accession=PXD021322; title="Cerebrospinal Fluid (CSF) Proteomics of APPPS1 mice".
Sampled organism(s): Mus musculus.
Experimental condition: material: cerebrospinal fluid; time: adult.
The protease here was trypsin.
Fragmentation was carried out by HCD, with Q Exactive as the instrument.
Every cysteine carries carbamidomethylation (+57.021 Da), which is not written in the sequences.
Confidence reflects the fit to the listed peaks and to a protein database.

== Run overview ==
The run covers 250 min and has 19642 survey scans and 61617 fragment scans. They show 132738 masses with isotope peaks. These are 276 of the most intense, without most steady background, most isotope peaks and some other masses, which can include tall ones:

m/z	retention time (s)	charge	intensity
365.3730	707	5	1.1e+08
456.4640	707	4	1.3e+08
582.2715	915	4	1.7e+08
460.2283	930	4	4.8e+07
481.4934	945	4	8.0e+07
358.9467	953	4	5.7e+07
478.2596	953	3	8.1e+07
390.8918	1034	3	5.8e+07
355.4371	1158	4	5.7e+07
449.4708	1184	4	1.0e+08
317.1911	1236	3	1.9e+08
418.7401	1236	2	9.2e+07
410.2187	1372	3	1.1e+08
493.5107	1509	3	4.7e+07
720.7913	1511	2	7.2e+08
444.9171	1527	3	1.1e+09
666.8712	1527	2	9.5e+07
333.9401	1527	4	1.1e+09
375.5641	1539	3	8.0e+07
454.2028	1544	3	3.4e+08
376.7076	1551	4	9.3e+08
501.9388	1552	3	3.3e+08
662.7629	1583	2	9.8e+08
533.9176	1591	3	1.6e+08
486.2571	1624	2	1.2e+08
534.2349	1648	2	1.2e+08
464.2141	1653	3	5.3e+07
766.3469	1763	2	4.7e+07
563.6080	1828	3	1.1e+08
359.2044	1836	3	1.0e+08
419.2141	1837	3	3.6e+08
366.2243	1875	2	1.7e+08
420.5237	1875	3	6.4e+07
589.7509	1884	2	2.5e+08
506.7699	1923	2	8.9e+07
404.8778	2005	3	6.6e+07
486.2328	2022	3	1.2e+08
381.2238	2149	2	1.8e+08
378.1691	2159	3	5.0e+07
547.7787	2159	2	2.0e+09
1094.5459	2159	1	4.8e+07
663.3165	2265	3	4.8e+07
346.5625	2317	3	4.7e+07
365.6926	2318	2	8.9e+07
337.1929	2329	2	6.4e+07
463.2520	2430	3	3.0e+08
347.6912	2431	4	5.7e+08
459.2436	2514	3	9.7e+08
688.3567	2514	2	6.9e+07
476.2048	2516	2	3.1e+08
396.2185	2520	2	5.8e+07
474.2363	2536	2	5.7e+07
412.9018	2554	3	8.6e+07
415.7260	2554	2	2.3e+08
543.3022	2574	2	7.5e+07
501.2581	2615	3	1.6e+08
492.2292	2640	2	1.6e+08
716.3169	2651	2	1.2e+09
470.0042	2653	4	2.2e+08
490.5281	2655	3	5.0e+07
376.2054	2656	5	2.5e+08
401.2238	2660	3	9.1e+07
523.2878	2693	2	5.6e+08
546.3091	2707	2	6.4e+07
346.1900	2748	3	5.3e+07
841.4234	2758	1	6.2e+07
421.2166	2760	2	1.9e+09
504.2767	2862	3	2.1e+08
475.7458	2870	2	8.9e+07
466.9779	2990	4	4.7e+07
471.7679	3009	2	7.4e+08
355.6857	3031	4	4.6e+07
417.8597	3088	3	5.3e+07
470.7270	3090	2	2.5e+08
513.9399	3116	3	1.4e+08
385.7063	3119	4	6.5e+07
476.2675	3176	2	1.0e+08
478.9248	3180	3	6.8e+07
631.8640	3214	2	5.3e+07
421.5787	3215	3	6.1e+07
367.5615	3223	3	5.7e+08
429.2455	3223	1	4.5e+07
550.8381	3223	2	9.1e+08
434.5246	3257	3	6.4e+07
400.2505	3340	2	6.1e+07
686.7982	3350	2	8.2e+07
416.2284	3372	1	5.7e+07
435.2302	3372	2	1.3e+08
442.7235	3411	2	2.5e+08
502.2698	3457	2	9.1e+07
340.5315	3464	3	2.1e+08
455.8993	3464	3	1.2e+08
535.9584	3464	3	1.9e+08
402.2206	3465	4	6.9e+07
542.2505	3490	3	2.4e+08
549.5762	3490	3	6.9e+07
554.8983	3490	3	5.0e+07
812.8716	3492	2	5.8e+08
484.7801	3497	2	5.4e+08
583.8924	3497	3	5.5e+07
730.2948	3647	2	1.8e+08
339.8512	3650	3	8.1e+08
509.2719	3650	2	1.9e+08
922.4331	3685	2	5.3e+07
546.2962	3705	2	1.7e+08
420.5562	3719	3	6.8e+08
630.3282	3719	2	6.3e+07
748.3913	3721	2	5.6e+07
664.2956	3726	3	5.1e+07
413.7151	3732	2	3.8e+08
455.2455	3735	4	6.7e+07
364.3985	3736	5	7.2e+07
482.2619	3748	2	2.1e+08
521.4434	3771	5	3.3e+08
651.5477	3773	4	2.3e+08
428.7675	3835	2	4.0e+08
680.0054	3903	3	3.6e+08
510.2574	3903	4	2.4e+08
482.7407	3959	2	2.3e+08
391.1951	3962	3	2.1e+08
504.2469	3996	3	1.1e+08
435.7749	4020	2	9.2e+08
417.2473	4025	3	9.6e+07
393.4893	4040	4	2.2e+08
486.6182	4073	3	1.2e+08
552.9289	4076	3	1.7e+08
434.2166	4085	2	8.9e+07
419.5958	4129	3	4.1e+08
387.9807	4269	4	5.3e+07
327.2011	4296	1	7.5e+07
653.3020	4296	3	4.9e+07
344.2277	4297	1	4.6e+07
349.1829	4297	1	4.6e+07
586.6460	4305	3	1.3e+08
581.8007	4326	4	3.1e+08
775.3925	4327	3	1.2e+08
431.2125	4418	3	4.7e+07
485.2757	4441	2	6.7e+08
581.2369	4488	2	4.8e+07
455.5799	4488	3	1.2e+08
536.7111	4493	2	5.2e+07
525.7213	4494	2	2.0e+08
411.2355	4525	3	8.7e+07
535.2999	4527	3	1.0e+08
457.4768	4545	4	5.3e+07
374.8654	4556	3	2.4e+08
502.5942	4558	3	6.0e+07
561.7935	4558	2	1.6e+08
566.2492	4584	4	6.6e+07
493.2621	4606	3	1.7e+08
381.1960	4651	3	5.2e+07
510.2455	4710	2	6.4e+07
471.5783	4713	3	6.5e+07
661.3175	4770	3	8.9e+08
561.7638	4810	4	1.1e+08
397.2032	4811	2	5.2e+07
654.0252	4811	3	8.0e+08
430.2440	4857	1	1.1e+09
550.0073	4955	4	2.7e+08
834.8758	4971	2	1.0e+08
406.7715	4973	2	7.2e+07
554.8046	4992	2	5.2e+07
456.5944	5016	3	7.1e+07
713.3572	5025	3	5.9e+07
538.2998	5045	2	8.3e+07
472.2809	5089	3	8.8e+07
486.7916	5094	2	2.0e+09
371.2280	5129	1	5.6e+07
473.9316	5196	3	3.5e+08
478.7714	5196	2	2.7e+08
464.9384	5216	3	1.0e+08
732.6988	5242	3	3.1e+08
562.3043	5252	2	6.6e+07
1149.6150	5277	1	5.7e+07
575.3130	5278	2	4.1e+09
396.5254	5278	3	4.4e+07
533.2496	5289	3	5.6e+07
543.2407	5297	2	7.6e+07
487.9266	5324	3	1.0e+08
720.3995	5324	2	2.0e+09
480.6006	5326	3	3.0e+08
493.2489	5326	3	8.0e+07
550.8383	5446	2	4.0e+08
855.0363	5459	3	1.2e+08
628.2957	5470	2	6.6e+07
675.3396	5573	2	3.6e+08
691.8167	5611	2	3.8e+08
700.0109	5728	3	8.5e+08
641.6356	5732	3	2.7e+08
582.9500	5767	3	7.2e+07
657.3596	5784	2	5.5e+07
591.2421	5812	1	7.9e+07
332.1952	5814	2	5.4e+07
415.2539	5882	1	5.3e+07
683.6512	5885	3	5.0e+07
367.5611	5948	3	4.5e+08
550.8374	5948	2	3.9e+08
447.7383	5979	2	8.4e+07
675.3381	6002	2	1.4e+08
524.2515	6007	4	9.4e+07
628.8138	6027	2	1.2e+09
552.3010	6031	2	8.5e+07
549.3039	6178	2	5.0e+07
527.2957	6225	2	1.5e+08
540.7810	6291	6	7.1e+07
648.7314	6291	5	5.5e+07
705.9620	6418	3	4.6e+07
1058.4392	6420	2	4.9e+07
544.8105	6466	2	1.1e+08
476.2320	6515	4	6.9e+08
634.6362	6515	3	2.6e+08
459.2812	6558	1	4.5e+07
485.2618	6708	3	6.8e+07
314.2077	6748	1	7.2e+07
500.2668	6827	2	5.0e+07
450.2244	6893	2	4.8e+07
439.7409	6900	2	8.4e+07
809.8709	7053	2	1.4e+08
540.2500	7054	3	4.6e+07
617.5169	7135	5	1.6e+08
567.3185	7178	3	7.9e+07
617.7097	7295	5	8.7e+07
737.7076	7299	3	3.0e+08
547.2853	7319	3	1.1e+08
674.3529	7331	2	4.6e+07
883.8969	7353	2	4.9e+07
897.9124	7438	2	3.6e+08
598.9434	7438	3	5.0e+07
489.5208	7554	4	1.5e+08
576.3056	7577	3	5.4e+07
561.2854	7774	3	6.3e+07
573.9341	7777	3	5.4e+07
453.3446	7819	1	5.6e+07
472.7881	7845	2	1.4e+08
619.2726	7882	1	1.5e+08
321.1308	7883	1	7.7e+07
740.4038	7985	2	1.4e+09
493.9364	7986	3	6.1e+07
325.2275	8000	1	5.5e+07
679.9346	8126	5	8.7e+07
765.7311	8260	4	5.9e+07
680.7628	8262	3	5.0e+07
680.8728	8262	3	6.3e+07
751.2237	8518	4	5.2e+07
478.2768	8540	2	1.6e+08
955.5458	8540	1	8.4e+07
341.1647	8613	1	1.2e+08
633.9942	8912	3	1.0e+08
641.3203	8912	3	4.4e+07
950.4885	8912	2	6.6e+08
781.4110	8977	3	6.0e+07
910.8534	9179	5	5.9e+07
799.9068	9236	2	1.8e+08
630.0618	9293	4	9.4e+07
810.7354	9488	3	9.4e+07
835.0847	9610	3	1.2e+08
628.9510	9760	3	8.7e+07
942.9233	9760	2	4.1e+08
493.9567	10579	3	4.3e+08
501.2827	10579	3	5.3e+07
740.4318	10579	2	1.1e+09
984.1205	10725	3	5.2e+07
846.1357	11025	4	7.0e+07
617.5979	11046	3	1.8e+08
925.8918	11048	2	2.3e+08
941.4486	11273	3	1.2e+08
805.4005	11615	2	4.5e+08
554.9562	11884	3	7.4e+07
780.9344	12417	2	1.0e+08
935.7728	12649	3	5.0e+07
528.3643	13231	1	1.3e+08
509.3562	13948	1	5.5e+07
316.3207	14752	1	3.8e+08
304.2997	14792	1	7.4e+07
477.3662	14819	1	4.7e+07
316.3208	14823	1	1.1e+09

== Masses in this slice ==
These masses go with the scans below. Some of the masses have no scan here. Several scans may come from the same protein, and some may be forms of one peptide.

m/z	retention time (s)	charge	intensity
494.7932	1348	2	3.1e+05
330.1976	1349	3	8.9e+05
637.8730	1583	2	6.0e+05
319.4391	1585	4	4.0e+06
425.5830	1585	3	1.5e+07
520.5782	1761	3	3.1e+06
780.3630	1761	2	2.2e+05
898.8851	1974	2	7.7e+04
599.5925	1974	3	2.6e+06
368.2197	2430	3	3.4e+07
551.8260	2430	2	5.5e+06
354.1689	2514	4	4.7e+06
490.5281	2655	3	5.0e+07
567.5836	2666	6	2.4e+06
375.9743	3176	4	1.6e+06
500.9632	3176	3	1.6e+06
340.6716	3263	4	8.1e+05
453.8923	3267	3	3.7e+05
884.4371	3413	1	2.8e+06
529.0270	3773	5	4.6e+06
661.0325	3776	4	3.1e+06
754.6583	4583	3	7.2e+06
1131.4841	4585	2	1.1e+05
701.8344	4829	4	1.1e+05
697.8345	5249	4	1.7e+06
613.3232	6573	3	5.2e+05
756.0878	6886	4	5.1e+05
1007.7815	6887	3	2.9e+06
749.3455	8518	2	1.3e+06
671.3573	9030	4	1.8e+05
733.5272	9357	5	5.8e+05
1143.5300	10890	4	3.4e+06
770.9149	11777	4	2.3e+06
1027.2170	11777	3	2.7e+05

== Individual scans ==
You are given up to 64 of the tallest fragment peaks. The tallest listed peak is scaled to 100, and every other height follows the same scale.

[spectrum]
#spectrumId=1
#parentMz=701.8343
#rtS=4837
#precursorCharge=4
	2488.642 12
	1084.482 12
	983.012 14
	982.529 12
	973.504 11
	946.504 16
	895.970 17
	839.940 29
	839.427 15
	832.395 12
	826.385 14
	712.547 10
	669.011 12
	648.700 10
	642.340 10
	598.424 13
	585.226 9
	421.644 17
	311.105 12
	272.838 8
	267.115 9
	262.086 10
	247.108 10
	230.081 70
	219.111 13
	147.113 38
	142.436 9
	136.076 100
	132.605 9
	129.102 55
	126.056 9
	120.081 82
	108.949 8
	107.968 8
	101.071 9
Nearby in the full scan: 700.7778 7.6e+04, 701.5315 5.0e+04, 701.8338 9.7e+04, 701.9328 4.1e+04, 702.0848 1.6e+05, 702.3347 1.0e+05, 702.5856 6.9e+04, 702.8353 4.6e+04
Peak assignments:
  101.071 imm. Q
  129.102 y1-H2O
  136.076 imm. Y
  147.113 y1
  247.108 b2-CH4SO
  311.105 b2
  598.424 y5
  839.427 y14^2
  895.970 y15^2
  946.504 y16^2
  973.504 y17-NH3^2
Peptide: YM[+15.9949]CENQATISSKLQTCCDKPLLK [high, 90%]

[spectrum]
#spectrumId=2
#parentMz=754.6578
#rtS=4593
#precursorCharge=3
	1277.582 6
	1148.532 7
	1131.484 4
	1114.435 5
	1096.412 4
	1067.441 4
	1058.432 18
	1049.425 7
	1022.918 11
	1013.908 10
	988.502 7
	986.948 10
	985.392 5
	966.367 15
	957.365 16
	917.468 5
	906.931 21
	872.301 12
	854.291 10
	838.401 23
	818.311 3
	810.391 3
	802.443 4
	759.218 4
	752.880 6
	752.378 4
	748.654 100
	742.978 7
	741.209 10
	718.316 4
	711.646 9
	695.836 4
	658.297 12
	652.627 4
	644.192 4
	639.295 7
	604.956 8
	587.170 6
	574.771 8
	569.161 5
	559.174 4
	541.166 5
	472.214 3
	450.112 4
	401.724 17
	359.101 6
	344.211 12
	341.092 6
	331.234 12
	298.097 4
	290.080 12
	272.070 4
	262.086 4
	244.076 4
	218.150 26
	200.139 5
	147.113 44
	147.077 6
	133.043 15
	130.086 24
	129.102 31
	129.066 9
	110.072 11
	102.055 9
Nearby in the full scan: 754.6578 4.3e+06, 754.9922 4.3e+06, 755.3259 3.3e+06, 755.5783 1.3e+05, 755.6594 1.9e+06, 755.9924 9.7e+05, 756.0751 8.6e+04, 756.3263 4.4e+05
Peak assignments:
  102.055 a1
  110.072 imm. H
  129.102 y1-H2O
  130.086 y1-NH3
  133.043 imm. C(cam)
  147.113 y1
  200.139 y2-H2O
  218.150 y2
  262.086 a2
  272.070 b2-H2O
  290.080 b2
  298.097 int CH
  331.234 y3
  344.211 y6^2
  401.724 y7^2
  450.112 b3
  472.214 int DRAE
  559.174 a4
  569.161 b4-H2O
  574.771 y10^2
  587.170 b4
  604.956 y16^3
  639.295 y11^2
  644.192 b5
  658.297 y17^3
  695.836 y12^2
  711.646 y18^3
  741.209 b6-H2O
  748.654 parent-H2O^3
  752.378 y13^2
  752.880 y13^2+i
  759.218 b6
  802.443 y7
  838.401 y15^2
  854.291 b7-H2O
  872.301 b7
  906.931 y16^2
  917.468 y8
  957.365 b16-H2O^2
  966.367 b16^2
  985.392 b8
  986.948 y17^2
  988.502 y9
  1013.908 b17-H2O^2
  1022.918 b17^2
  1049.425 b18-H2O^2
  1058.432 b18^2
  1096.412 b9-H2O
  1114.435 b9
  1131.484 parent^2
  1148.532 y10
  1277.582 y11
Peptide: ECCHGDLLECADDRAELAK [very high, 99%]

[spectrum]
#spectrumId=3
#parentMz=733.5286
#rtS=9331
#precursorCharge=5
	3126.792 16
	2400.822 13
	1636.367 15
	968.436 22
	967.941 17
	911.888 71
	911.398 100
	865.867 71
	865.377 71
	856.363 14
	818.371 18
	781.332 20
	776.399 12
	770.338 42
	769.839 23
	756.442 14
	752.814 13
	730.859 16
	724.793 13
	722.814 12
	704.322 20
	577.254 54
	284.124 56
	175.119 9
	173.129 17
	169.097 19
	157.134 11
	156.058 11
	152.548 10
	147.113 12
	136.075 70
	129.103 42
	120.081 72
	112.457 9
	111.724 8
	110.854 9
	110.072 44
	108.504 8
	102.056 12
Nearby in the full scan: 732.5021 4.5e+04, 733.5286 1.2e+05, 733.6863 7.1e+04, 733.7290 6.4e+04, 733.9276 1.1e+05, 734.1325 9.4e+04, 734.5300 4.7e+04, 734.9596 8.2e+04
Peak assignments:
  102.056 imm. E
  110.072 imm. H
  120.081 imm. F
  129.103 y1-H2O
  147.113 y1
  169.097 int PA
  284.124 int PAD
  704.322 b12^2
  724.793 y12^2
  769.839 b13^2
  770.338 b13^2+i
  781.332 y13^2
  818.371 b14^2
  856.363 y15-H2O^2
  865.377 y15^2
  911.398 b16^2
  967.941 b17^2
  968.436 b17^2+i
Peptide: KAHCLSEVEHDTMPADLPAIAADFVEDQEVCK with a calcium ion in place of two protons (+37.947 Da) (unlocalised) [low, 40%]

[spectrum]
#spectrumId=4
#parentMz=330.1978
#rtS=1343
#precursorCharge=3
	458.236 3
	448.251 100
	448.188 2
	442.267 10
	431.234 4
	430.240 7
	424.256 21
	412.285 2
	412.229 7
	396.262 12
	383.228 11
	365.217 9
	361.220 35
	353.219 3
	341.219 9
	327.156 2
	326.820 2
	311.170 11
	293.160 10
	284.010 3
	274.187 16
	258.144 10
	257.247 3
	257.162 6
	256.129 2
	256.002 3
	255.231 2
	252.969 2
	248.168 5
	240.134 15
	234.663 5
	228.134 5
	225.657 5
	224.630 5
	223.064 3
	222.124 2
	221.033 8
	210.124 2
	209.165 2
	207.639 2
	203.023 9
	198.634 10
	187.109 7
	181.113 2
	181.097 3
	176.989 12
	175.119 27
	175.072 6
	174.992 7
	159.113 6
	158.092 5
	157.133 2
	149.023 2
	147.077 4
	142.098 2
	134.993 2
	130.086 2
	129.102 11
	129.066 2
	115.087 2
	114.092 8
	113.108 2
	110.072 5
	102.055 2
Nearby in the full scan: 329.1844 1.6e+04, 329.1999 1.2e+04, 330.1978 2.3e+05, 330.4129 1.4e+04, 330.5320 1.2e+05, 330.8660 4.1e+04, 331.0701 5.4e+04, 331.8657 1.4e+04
Peak assignments:
  102.055 a1
  147.077 int SS-CO
  158.092 y1-NH3
  159.113 int VS-CO
  175.072 int SS
  175.119 y1
  181.113 y3^2
  187.109 int VS
  224.630 y4^2
  240.134 b2-H2O
  257.162 y2-NH3
  258.144 b2
  274.187 y2
  311.170 b3-H2O
  361.220 y3
  424.256 b4-H2O
  430.240 y4-H2O
  442.267 b4
  448.251 y4
Peptide: EKALVSSVR [very high, 99%]

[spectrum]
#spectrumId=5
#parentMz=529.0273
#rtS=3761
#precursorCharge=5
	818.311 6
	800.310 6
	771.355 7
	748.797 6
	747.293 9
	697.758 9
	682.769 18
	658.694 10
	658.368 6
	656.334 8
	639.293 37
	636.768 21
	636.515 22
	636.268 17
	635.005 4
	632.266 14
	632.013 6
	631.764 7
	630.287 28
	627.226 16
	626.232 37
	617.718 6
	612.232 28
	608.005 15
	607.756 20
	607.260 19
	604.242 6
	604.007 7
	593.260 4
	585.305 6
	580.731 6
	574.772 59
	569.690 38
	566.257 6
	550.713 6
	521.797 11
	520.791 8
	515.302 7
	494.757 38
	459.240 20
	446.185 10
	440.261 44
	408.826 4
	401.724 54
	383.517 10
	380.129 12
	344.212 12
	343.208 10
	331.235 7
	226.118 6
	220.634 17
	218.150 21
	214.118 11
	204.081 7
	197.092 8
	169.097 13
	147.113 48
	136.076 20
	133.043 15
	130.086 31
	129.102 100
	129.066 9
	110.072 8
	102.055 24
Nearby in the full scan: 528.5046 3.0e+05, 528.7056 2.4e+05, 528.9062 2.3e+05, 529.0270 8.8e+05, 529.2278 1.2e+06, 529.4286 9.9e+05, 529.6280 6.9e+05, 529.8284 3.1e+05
Compared with scan 2, the neutral mass is about 379.15 Da heavier. The peaks in common include scan 2's y1, y2, y3, y6^2, y7^2, y10^2 and y11^2.
Peak assignments:
  102.055 imm. E
  110.072 imm. H
  129.102 y1-H2O
  130.086 y1-NH3
  133.043 imm. C(cam)
  147.113 y1
  197.092 b2-NH3
  214.118 b2
  218.150 y2
  331.235 y3
  344.212 y6^2
  380.129 b9^3
  383.517 y10^3
  401.724 y7^2
  459.240 y8^2
  494.757 y9^2
  566.257 y10-NH3^2
  569.690 b9^2
  574.772 y10^2
  617.718 b10-NH3^2
  626.232 b10^2
  630.287 y11-H2O^2
  639.293 y11^2
  682.769 b11^2
  747.293 b12^2
  818.311 b13-H2O^2
Peptide: VNKECCHGDLLECADDRAELAK plus a calcium ion in place of two protons (+37.947 Da), site not determined [high, 90%]

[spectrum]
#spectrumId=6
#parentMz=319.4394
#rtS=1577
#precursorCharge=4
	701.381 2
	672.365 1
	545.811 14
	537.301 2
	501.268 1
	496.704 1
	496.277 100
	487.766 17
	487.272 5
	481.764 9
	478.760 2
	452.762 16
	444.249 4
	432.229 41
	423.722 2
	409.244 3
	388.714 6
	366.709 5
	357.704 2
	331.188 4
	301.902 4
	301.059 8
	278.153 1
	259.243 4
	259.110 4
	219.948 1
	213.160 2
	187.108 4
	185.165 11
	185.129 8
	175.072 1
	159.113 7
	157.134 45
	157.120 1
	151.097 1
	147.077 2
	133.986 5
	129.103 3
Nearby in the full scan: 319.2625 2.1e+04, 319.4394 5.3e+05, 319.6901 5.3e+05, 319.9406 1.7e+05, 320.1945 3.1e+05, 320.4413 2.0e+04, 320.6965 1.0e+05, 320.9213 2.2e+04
Peak assignments:
  129.103 y1-H2O
  147.077 int SS-CO
  157.134 a2
  159.113 int VS-CO
  175.072 int SS
  185.129 b2
  185.165 int LV-CO
  187.108 int VS
  213.160 int LV
  278.153 y2
  331.188 y8^3
  409.244 y6^2
  444.249 y7-NH3^2
  452.762 y7^2
  487.272 y8-H2O^2
  487.766 y8-NH3^2
  496.277 y8^2
  537.301 y9-NH3^2
  545.811 y9^2
  701.381 y5-NH3
Peptide: ALVSSVRQRMK [very high, 99%]

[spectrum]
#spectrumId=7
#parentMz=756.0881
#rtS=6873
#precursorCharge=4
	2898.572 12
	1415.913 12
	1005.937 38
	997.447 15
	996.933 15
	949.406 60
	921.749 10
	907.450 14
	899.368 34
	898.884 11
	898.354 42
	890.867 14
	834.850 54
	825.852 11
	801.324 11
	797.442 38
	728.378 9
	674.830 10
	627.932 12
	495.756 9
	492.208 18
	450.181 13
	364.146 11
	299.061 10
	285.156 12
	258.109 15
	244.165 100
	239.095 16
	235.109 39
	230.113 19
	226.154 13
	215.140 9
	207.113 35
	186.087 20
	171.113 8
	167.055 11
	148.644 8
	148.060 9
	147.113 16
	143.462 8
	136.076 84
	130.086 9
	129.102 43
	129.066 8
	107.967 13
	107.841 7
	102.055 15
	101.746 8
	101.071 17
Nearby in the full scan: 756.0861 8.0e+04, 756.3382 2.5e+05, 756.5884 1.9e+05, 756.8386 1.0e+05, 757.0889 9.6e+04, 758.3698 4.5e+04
Peak assignments:
  101.071 imm. Q
  102.055 imm. E
  129.102 y1-H2O
  130.086 y1-NH3
  136.076 imm. Y
  147.113 y1
  207.113 a2
  215.140 int LT
  226.154 y2-H2O
  230.113 int TQ
  235.109 b2
  244.165 y2
  258.109 int EQ
  364.146 b3
  492.208 b4
  674.830 y12^2
  825.852 y14-H2O^2
  834.850 y14^2
  898.354 b7
  898.884 y15^2
  949.406 y16^2
  996.933 y17-H2O^2
  997.447 y17-NH3^2
  1005.937 y17^2
Peptide: YAEQYNEILTQCCAEADKESCLTPK [high, 90%]

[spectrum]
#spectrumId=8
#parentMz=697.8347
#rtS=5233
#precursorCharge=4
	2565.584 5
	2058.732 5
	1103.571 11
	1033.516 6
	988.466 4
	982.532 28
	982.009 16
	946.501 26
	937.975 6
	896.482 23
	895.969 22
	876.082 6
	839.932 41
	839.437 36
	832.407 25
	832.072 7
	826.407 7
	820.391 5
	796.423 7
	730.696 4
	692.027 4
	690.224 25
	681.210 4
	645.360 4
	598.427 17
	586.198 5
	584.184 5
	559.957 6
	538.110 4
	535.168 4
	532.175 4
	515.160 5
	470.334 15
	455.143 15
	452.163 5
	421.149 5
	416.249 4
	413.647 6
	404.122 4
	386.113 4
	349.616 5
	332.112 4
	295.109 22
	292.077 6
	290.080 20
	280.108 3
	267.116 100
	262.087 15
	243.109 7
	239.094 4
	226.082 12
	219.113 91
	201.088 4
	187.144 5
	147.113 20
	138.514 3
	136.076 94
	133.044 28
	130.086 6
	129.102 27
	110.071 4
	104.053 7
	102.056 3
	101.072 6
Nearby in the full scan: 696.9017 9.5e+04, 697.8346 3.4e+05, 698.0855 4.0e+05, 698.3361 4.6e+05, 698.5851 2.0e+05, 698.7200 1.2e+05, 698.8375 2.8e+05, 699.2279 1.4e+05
Against scan 1, this peptide measures about 16.00 Da lighter. Recurring here: that scan's y1, y5, y14^2, y15^2 and y16^2. Shifted by that mass: scan 1's b2 to 295.109.
Peak assignments:
  101.072 imm. Q
  102.056 imm. E
  104.053 imm. M
  129.102 y1-H2O
  130.086 y1-NH3
  133.044 imm. C(cam)
  136.076 imm. Y
  147.113 y1
  187.144 y3^2
  243.109 int NQ
  262.087 int TC
  267.116 a2
  290.080 int CE
  292.077 int MC
  295.109 b2
  386.113 int CEN-H2O
  404.122 int CEN
  416.249 int ISSK
  455.143 b3
  470.334 y4
  559.957 y14^3
  584.184 b4
  598.427 y5
  681.210 b5-NH3
  832.072 y21^3
  839.437 y14^2
  839.932 y14^2+i
  895.969 y15^2
  937.975 y16-NH3^2
  946.501 y16^2
  982.009 y17^2
  1033.516 y8
Peptide: YMCENQATISSKLQTCCDKPLLK [very high, 99%]

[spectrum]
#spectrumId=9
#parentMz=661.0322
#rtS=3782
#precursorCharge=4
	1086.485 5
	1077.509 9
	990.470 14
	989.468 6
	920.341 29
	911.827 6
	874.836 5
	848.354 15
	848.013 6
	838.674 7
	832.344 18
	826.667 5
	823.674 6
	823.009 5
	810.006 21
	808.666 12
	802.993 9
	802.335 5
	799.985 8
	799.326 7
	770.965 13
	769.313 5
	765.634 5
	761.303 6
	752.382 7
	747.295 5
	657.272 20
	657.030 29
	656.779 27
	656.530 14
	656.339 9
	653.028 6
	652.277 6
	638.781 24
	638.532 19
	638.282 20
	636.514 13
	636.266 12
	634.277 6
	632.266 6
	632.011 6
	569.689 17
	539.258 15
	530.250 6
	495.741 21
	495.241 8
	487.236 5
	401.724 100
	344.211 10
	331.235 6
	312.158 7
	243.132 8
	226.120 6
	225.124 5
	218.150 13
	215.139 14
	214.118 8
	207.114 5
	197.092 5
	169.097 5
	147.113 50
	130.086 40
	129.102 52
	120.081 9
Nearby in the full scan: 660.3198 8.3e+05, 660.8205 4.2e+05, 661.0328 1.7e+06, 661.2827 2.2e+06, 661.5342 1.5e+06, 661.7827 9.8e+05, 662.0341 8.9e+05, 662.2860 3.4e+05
Peak assignments:
  129.102 y1-H2O
  130.086 y1-NH3
  147.113 y1
  197.092 b2-NH3
  214.118 b2
  215.139 int LE-CO
  218.150 y2
  225.124 int LE-H2O
  243.132 int LE
  331.235 y3
  344.211 y6^2
  401.724 y7^2
  569.689 b9^2
  636.266 y21^4
  636.514 y21^4+i
  656.530 parent-H2O^4
  656.779 parent-NH3^4
  657.030 parent-NH3^4+i
  747.295 b12^2
  752.382 y13^2
  770.965 b19^3
  808.666 b20^3
  810.006 y20^3
  832.344 b21^3
  848.013 y21^3
  848.354 y21^3+i
  911.827 b15-NH3^2
  920.341 b15^2
Peptide: VNKECCHGDLLECADDRAELAK plus a calcium ion in place of two protons (+37.947 Da), site not determined [low, 40%]

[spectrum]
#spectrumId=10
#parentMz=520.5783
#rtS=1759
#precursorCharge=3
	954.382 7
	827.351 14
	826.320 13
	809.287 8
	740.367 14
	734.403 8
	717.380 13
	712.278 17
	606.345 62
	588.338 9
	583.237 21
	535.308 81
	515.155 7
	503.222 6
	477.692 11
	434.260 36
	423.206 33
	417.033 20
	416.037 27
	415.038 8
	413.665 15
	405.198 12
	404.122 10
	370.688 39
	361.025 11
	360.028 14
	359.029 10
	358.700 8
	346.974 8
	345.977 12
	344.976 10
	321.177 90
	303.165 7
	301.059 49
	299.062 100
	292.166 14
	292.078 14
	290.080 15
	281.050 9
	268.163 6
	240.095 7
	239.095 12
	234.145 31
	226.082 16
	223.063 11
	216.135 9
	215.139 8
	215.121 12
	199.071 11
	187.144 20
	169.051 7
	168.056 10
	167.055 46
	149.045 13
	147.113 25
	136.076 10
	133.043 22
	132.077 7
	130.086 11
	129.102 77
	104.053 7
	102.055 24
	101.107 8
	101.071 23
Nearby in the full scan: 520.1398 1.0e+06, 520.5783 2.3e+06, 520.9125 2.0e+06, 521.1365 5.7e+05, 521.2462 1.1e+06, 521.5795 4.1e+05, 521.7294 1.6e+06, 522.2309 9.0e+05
Peak assignments:
  101.071 imm. Q
  101.107 a1
  102.055 imm. E
  104.053 imm. M
  129.102 y1-H2O
  130.086 y1-NH3
  133.043 imm. C(cam)
  136.076 imm. Y
  147.113 y1
  187.144 int TI-CO
  215.139 int TI
  216.135 y2-H2O
  234.145 y2
  290.080 int CE
  292.078 int MC
  292.166 b2
  303.165 y3-H2O
  321.177 y3
  358.700 y7-H2O^2
  404.122 int CEN
  405.198 b3-H2O
  413.665 b6^2
  423.206 b3
  434.260 y4
  477.692 b7^2
  535.308 y5
  583.237 b4
  588.338 y6-H2O
  606.345 y6
  712.278 b5
  717.380 y7-NH3
  734.403 y7
  826.320 b6
  954.382 b7
Peptide: KYMCENQATISSK [very high, 99%]

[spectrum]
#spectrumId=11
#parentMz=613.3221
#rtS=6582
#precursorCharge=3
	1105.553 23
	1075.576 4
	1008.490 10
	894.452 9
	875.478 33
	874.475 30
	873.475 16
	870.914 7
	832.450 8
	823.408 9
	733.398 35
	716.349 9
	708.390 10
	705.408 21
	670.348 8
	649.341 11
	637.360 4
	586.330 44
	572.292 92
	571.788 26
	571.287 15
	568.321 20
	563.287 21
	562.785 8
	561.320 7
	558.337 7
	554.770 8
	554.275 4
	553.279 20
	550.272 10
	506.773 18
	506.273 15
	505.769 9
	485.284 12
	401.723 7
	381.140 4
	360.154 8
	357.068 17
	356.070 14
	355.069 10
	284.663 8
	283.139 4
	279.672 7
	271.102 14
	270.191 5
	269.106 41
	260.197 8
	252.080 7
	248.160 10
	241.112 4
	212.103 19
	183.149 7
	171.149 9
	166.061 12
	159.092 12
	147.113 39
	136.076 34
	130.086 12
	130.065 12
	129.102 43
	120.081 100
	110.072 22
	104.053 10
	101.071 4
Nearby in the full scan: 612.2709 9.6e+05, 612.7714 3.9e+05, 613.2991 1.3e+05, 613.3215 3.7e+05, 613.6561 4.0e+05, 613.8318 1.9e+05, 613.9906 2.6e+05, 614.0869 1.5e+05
Peak assignments:
  101.071 imm. Q
  120.081 imm. F
  129.102 y1-H2O
  130.086 y1-NH3
  147.113 y1
  248.160 y2
  270.191 b2
  283.139 int PNA
  284.663 b5-H2O^2
  485.284 b4
  553.279 y10^2
  558.337 a5
  561.320 y5
  568.321 b5-H2O
  586.330 b5
  705.408 a6
  708.390 y6
  733.398 b6
  823.408 y7
  894.452 y8
  1008.490 y9
  1105.553 y10
Peptide: RLSQTFPNADFAEITK [very high, 99%]

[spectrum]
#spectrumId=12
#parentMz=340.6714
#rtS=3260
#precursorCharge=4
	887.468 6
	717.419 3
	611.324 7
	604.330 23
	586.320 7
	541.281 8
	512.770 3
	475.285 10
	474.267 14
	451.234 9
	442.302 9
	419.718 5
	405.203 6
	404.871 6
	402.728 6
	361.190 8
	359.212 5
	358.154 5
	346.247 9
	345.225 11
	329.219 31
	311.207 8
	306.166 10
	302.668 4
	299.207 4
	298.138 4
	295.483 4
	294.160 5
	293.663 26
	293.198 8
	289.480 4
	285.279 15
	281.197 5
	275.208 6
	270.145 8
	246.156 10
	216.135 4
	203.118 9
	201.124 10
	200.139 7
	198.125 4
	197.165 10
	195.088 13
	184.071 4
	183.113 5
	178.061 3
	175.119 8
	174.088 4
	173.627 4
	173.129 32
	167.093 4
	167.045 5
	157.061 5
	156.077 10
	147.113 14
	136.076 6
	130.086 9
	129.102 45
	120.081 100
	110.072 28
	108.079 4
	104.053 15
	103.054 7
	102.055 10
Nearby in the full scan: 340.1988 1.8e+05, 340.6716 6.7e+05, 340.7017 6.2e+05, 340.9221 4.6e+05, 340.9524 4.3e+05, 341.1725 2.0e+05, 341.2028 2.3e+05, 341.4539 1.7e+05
Peak assignments:
  102.055 imm. E
  104.053 imm. M
  110.072 imm. H
  120.081 imm. F
  136.076 imm. Y
  175.119 y1
  246.156 y2
  306.166 y5^2
  345.225 y3
  358.154 int GHY
  361.190 y9^3
  404.871 y10^3
  405.203 y10^3+i
  474.267 y4
  512.770 y8^2
  541.281 y9^2
  611.324 y5
  887.468 y7
Peptide: FMGHYLHEVAR [very high, 99%]

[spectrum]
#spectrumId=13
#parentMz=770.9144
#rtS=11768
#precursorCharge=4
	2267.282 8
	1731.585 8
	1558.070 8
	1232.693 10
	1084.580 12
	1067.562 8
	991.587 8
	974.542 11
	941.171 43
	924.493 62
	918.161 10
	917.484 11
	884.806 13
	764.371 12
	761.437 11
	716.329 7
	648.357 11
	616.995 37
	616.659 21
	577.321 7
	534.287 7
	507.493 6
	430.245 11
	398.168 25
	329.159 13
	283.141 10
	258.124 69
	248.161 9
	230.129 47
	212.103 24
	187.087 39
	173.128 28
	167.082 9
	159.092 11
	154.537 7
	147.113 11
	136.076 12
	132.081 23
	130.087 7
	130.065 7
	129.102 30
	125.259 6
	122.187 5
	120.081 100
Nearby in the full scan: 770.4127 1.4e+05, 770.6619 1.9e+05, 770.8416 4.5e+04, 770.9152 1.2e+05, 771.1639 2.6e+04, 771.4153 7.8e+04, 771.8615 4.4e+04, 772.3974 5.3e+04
Peak assignments:
  120.081 imm. F
  129.102 y1-H2O
  130.087 y1-NH3
  147.113 y1
  159.092 imm. W
  212.103 int PN
  230.129 a2
  248.161 y2
  258.124 b2
  283.141 int PNA
  329.159 b3
  398.168 int PNAD
  534.287 b10-NH3^2
  577.321 y5
  616.659 y17^3
  616.995 y17^3+i
  648.357 y6
  761.437 y7
  917.484 y25^3
  924.493 y17^2
  941.171 y26^3
  1067.562 b10-NH3
  1084.580 b10
  1232.693 y11
Peptide: AWAVARLSQTFPNADFAEITKLATDLTK with an M+2 precursor [high, 90%]

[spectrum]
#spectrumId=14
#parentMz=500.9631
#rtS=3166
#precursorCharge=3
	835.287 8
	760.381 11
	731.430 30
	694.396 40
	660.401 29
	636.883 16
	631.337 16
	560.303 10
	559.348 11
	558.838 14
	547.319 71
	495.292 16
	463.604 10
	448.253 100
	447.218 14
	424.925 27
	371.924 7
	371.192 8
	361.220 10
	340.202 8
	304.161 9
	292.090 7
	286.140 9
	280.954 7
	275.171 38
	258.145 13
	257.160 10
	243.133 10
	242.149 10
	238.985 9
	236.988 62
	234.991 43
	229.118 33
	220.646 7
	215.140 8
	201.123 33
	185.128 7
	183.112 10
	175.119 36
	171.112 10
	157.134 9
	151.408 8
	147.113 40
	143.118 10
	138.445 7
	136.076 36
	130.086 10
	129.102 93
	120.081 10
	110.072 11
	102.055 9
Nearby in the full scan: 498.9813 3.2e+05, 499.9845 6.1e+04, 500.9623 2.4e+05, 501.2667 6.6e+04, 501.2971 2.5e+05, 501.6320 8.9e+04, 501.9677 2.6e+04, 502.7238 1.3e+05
Against scan 4, the neutral mass is about 512.30 Da heavier. Shared peaks include that scan's y1, y3 and y4.
Peak assignments:
  102.055 imm. E
  157.134 int AL-CO
  175.119 y1
  185.128 int AL
  201.123 a2
  229.118 b2
  258.145 a3
  286.140 b3
  361.220 y3
  424.925 y12^3
  448.253 y4
  495.292 parent-NH3^3
  547.319 y5
  558.838 y10^2
  636.883 y12^2
  660.401 y6
  694.396 y13^2
  731.430 y7
Peptide: LDGVKEKALVSSVR [very high, 99%]

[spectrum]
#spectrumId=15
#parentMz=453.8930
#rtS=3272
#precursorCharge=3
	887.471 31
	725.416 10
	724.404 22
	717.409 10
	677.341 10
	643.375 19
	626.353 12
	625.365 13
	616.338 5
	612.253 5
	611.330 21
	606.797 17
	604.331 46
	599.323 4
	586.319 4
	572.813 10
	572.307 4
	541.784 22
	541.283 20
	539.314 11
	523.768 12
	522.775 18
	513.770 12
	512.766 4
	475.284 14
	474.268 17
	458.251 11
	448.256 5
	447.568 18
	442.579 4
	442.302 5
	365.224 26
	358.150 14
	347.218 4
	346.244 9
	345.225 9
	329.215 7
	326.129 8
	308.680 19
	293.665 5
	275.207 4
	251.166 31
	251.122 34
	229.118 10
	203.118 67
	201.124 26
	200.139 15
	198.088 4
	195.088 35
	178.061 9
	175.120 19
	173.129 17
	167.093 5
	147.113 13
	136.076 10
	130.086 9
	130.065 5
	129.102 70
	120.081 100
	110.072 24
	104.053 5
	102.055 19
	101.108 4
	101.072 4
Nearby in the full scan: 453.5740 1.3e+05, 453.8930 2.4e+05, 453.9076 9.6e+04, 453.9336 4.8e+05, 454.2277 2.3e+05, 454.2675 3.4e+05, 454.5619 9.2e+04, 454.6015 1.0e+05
Same neutral mass as scan 12, at another charge and at about the same time. Recurring here: that scan's y1, y3, y4, y5, y7, y8^2 and y9^2.
Peak assignments:
  102.055 imm. E
  104.053 imm. M
  110.072 imm. H
  120.081 imm. F
  136.076 imm. Y
  175.120 y1
  251.122 a2
  326.129 int MGH
  345.225 y3
  358.150 int GHY
  474.268 y4
  512.766 y8^2
  541.283 y9^2
  541.784 y9^2+i
  606.797 y10^2
  611.330 y5
  724.404 y6
  887.471 y7
Peptide: FMGHYLHEVAR [very high, 99%]

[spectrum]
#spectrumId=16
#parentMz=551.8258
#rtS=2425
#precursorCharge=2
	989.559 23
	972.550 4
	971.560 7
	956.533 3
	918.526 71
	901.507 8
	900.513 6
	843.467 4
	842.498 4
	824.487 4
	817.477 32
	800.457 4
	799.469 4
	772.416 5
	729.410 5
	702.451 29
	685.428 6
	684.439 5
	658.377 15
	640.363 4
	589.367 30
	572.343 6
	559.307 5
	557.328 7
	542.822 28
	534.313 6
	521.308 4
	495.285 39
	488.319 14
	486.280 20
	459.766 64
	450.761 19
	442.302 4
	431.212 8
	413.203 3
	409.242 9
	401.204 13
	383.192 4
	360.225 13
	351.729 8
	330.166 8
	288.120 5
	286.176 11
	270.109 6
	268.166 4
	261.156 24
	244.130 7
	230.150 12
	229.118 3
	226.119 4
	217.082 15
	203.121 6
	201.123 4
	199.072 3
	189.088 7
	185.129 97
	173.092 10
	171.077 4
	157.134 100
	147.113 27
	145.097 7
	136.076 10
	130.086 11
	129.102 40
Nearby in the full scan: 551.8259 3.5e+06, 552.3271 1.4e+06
Peak assignments:
  129.102 y1-H2O
  130.086 y1-NH3
  145.097 int AT-CO
  147.113 y1
  157.134 a2
  173.092 int AT
  185.129 b2
  189.088 int TD-CO
  199.072 int TD-H2O
  201.123 int DL-CO
  217.082 int TD
  229.118 int DL
  230.150 int TK
  244.130 y2-NH3
  261.156 y2
  268.166 b3-H2O
  270.109 int ATD-H2O
  286.176 b3
  288.120 int ATD
  330.166 int TDL
  351.729 y6^2
  360.225 y3
  383.192 b4-H2O
  401.204 b4
  409.242 y7^2
  431.212 int TDLT
  442.302 int LTKV
  450.761 y8-H2O^2
  459.766 y8^2
  486.280 y9-H2O^2
  488.319 y4
  495.285 y9^2
  542.822 parent-H2O^2
  572.343 y5-NH3
  589.367 y5
  684.439 y6-H2O
  685.428 y6-NH3
  702.451 y6
  799.469 y7-H2O
  800.457 y7-NH3
  817.477 y7
  824.487 b8-H2O
  842.498 b8
  900.513 y8-H2O
  901.507 y8-NH3
  918.526 y8
  956.533 b9
  971.560 y9-H2O
  989.559 y9
Peptide: LATDLTKVNK [very high, 99%]

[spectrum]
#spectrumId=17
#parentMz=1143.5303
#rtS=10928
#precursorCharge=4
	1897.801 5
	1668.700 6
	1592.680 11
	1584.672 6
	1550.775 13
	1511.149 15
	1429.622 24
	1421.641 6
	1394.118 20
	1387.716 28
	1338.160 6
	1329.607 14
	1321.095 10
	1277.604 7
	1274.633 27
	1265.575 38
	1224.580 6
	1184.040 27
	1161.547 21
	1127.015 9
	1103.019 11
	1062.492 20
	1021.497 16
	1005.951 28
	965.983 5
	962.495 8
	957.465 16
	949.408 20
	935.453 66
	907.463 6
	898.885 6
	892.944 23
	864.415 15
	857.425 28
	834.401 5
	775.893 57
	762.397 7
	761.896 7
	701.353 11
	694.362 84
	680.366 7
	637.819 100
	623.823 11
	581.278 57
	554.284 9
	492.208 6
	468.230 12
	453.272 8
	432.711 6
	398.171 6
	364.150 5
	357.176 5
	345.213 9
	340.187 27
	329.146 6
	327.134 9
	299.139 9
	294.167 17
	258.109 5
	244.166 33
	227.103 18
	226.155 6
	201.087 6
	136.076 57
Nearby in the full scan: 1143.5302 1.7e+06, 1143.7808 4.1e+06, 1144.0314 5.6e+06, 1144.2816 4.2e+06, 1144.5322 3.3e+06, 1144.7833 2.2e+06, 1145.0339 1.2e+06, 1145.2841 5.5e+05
Compared with scan 7, the neutral mass is about 1549.77 Da heavier. The peaks in common include scan 7's y2, y15^2, y16^2 and y17^2.
Peak assignments:
  136.076 imm. Y
  201.087 int AE
  226.155 y2-H2O
  227.103 int PE
  244.166 y2
  258.109 int EQ
  294.167 b2
  299.139 int YY-CO
  327.134 int YY
  329.146 int AEQ
  340.187 int PEL
  345.213 y3
  357.176 int NEI
  364.150 int YAE
  398.171 int YYA
  432.711 b6^2
  453.272 int PELL
  468.230 b7^2
  492.208 int YAEQ
  554.284 b4
  581.278 b9^2
  637.819 b10^2
  694.362 b11^2
  701.353 b5
  775.893 b12^2
  834.401 y7
  857.425 b13^2
  864.415 b6
  892.944 b14^2
  898.885 y15^2
  907.463 a7
  935.453 b7
  949.408 y16^2
  957.465 b15^2
  962.495 y8
  1005.951 y17^2
  1021.497 b16^2
  1062.492 y18^2
  1103.019 b17^2
  1127.015 y19^2
  1161.547 b9
  1184.040 y20^2
  1265.575 y21^2
  1274.633 b10
  1277.604 y11
  1329.607 y22^2
  1387.716 b11
  1394.118 y23^2
  1550.775 b12
  1668.700 y14
  1897.801 y16
Peptide: RHPYFYAPELLYYAEQYNEILTQCCAEADKESCLTPK [very high, 99%]

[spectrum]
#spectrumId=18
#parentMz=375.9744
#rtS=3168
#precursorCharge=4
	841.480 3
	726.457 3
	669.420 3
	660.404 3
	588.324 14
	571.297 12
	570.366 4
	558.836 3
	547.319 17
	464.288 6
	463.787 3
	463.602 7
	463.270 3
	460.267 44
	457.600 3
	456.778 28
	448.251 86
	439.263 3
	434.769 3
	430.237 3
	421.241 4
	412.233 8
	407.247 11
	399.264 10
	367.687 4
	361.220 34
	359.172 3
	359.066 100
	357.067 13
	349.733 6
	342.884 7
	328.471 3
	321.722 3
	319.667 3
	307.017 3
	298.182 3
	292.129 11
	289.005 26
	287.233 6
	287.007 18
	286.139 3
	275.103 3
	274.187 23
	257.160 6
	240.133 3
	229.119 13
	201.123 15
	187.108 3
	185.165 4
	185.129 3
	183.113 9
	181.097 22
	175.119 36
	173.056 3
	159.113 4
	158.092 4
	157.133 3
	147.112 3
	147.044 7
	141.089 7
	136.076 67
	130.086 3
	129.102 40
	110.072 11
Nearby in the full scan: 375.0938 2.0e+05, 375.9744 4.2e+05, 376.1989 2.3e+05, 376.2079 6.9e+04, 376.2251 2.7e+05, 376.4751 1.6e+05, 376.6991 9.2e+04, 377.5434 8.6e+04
Same neutral mass as scan 14, at another charge and at about the same time. The peaks in common include scan 14's b2, b3, y1, y3, y4, y5, y6 and y10^2.
Peak assignments:
  158.092 y1-NH3
  175.119 y1
  201.123 a2
  229.119 b2
  257.160 y2-NH3
  274.187 y2
  286.139 b3
  361.220 y3
  412.233 b8-H2O^2
  421.241 b8^2
  430.237 y4-H2O
  448.251 y4
  463.270 y13^3
  547.319 y5
  558.836 y10^2
  660.404 y6
  841.480 b8
Peptide: LDGVKEKALVSSVR [very high, 99%]

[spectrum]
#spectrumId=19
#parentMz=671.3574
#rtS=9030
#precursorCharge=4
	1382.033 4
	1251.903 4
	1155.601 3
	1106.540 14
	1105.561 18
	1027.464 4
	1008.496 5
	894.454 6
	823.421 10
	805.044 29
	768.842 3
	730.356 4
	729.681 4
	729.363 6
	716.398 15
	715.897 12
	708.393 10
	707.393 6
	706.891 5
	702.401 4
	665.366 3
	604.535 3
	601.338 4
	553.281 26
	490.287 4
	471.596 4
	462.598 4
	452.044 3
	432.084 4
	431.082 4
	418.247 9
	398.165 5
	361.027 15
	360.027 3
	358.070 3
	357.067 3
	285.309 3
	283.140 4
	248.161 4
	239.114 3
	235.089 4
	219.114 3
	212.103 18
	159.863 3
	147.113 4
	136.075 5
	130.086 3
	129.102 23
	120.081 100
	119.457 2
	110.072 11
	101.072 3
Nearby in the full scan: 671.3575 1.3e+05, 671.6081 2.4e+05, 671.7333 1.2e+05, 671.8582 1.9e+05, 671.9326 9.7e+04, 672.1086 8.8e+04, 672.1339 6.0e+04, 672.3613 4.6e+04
Relative to scan 11, the neutral mass is about 844.46 Da heavier. Recurring here: that scan's y1, y2, y6, y7, y8, y9, y10 and y10^2.
Peak assignments:
  101.072 imm. Q
  120.081 imm. F
  129.102 y1-H2O
  130.086 y1-NH3
  147.113 y1
  212.103 int PN
  219.114 b2
  248.161 y2
  283.140 int PNA
  398.165 int PNAD
  418.247 b4
  490.287 y4
  553.281 y10^2
  601.338 b11^2
  665.366 b12^2
  706.891 b13-H2O^2
  707.393 b13-NH3^2
  708.393 y6
  715.897 b13^2
  716.398 b13^2+i
  823.421 y7
  894.454 y8
  1008.496 y9
  1105.561 y10
Peptide: AFKAWAVARLSQTFPNADFAEITK [very high, 99%]

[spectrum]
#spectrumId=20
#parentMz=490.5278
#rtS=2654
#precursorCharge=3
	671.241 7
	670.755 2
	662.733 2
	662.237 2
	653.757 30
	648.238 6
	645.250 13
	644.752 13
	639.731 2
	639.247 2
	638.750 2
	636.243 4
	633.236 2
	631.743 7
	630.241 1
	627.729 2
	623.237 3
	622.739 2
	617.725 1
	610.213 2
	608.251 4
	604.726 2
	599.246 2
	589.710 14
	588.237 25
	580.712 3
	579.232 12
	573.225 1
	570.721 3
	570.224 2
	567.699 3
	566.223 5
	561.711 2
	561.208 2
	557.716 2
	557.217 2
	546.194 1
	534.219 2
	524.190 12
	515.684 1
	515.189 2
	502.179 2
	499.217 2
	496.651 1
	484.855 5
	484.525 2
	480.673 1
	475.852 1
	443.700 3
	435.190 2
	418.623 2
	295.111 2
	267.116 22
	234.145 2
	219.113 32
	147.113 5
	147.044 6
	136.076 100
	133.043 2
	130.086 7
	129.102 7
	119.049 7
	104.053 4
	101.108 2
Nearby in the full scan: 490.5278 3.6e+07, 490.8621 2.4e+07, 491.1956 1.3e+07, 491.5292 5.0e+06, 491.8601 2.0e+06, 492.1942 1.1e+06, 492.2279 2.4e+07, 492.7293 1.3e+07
Peak assignments: none
Peptide: no confident match

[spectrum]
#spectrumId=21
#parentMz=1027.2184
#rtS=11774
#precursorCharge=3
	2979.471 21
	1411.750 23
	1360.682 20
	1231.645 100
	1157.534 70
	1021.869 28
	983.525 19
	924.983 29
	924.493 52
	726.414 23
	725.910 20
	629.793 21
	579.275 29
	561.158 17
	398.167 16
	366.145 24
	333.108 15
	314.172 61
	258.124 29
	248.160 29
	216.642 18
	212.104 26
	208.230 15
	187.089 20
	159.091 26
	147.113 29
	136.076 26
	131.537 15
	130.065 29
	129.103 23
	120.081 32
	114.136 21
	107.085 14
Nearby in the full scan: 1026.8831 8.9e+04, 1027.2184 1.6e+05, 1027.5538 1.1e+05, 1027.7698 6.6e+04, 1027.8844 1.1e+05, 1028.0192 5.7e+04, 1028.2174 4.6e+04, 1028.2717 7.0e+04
Peak assignments:
  120.081 imm. F
  129.103 y1-H2O
  147.113 y1
  159.091 imm. W
  248.160 y2
  258.124 b2
  314.172 int AEI
  398.167 int PNAD
  725.910 y13^2
  726.414 y13^2+i
  924.493 y17^2
  983.525 b9
  1231.645 b11
Peptide: AWAVARLSQTFPNADFAEITKLATDLTK with an M+1 precursor [low, 55%]

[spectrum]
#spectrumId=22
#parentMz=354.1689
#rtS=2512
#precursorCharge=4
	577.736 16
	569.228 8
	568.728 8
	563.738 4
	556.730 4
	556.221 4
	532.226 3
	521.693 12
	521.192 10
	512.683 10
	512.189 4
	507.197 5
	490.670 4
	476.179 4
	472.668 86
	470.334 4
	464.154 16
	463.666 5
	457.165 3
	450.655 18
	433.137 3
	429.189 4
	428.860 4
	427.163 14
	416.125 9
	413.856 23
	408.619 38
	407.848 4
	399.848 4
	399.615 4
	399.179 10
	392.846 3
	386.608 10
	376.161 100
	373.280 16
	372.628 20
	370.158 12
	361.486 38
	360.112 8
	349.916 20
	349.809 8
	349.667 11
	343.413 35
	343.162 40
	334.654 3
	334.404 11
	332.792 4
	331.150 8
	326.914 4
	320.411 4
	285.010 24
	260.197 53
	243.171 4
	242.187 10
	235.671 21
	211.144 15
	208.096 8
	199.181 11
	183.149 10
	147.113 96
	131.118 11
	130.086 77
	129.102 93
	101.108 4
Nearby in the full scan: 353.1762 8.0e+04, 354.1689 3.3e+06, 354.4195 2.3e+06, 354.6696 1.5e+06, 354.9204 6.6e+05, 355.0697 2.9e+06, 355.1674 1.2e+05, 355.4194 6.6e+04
Peak assignments:
  101.108 imm. K
  129.102 y1-H2O
  130.086 y1-NH3
  147.113 y1
  183.149 int PL-CO
  211.144 int PL
  235.671 y4^2
  242.187 y2-H2O
  243.171 y2-NH3
  260.197 y2
  349.667 parent-H2O^4
  349.916 parent-NH3^4
  373.280 y3
  463.666 b7-H2O^2
  464.154 b7-NH3^2
  470.334 y4
  472.668 b7^2
  512.189 b8-H2O^2
  512.683 b8-NH3^2
  521.192 b8^2
  521.693 b8^2+i
  568.728 b9-H2O^2
  569.228 b9-NH3^2
  577.736 b9^2
Peptide: LQTCCDKPLLK plus a calcium ion in place of two protons (+37.947 Da), site not determined [low, 40%]

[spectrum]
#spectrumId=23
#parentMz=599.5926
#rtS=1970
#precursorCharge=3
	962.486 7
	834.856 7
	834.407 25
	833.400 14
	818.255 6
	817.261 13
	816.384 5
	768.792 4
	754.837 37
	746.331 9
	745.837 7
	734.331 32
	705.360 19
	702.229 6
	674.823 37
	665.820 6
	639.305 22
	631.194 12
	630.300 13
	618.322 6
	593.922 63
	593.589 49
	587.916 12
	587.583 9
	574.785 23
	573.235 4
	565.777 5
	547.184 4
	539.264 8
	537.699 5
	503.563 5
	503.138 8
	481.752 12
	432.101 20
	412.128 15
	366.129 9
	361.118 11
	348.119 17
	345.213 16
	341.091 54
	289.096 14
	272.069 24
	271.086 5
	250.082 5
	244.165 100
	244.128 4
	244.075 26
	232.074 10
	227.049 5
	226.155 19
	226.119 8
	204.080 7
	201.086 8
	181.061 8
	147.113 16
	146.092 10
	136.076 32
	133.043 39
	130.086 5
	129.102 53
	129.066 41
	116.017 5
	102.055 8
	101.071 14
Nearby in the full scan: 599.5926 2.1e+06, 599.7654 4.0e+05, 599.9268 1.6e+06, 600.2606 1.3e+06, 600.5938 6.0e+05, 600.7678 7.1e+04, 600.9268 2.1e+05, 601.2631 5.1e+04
Compared with scan 7, the neutral mass is about 1224.57 Da lighter. Recurring here: that scan's y1, y2, y12^2 and y14^2.
Peak assignments:
  101.071 a1
  102.055 imm. E
  129.102 y1-H2O
  130.086 y1-NH3
  133.043 imm. C(cam)
  147.113 y1
  201.086 int AE
  204.080 int CA-CO
  226.155 y2-H2O
  232.074 int CA
  244.128 int DK
  244.165 y2
  271.086 b2-H2O
  272.069 b2-NH3
  289.096 b2
  345.213 y3
  361.118 int CAE
  432.101 b3-NH3
  481.752 y8^2
  503.138 b4-NH3
  503.563 y13^3
  537.699 b9-H2O^2
  539.264 y9^2
  565.777 y10-H2O^2
  574.785 y10^2
  593.589 parent-H2O^3
  593.922 parent-NH3^3
  618.322 y5
  630.300 y11-H2O^2
  631.194 b5-H2O
  639.305 y11^2
  665.820 y12-H2O^2
  674.823 y12^2
  702.229 b6-H2O
  705.360 y6
  745.837 y13-H2O^2
  746.331 y13-NH3^2
  754.837 y13^2
  768.792 b13-NH3^2
  816.384 y7-H2O
  817.261 b7-H2O
  834.407 y7
  834.856 y14^2
Peptide: QCCAEADKESCLTPK [very high, 99%]

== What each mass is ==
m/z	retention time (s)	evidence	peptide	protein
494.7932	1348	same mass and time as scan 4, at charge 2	EKALVSSVR	Alb
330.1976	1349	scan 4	EKALVSSVR	Alb
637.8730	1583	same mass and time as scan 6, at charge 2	ALVSSVRQRMK	Alb
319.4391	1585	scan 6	ALVSSVRQRMK	Alb
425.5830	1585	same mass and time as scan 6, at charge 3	ALVSSVRQRMK	Alb
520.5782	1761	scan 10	KYMCENQATISSK	Alb
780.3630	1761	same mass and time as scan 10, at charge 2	KYMCENQATISSK	Alb
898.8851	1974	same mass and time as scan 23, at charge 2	QCCAEADKESCLTPK	Alb
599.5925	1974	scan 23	QCCAEADKESCLTPK	Alb
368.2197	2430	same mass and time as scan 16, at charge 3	LATDLTKVNK	Alb
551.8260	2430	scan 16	LATDLTKVNK	Alb
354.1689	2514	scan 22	LQTCCDKPLLK and a calcium ion in place of two protons (+37.947 Da), position not fixed by the fragments (only a guess)	Alb, if the peptide is right
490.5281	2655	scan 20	not assigned	-
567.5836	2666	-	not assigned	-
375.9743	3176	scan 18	LDGVKEKALVSSVR	Alb
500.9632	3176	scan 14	LDGVKEKALVSSVR	Alb
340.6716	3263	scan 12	FMGHYLHEVAR	Alb
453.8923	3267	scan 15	FMGHYLHEVAR	Alb
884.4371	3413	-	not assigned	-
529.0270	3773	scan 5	VNKECCHGDLLECADDRAELAK plus a calcium ion in place of two protons (+37.947 Da), site not determined	Alb
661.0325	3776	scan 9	VNKECCHGDLLECADDRAELAK with a calcium ion in place of two protons (+37.947 Da); the site is not settled (only a guess)	Alb, if the peptide is right
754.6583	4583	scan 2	ECCHGDLLECADDRAELAK	Alb
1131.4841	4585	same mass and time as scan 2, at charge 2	ECCHGDLLECADDRAELAK	Alb
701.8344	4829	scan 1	YM[+15.9949]CENQATISSKLQTCCDKPLLK	Alb
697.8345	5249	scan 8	YMCENQATISSKLQTCCDKPLLK	Alb
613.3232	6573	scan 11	RLSQTFPNADFAEITK	Alb
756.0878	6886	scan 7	YAEQYNEILTQCCAEADKESCLTPK	Alb
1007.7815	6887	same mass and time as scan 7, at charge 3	YAEQYNEILTQCCAEADKESCLTPK	Alb
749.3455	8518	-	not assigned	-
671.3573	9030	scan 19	AFKAWAVARLSQTFPNADFAEITK	Alb
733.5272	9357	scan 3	KAHCLSEVEHDTMPADLPAIAADFVEDQEVCK with a calcium ion in place of two protons (+37.947 Da) (unlocalised) (only a guess)	Alb, if the peptide is right
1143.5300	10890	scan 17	RHPYFYAPELLYYAEQYNEILTQCCAEADKESCLTPK	Alb
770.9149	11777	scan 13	AWAVARLSQTFPNADFAEITKLATDLTK with an M+2 precursor	Alb
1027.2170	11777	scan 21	AWAVARLSQTFPNADFAEITKLATDLTK with an M+1 precursor (uncertain)	Alb, if the peptide is right

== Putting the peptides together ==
- Scans 1, 2, 4, 5, 6, 7, 8, 10, 11, 12, 13, 14, 15, 16, 17, 18, 19 and 23: 15 peptides of Albumin (Alb, P07724). These scans cover residues 158-223 and 234-309 of its 608 residues. Scans 3, 9, 21 and 22 may belong here too.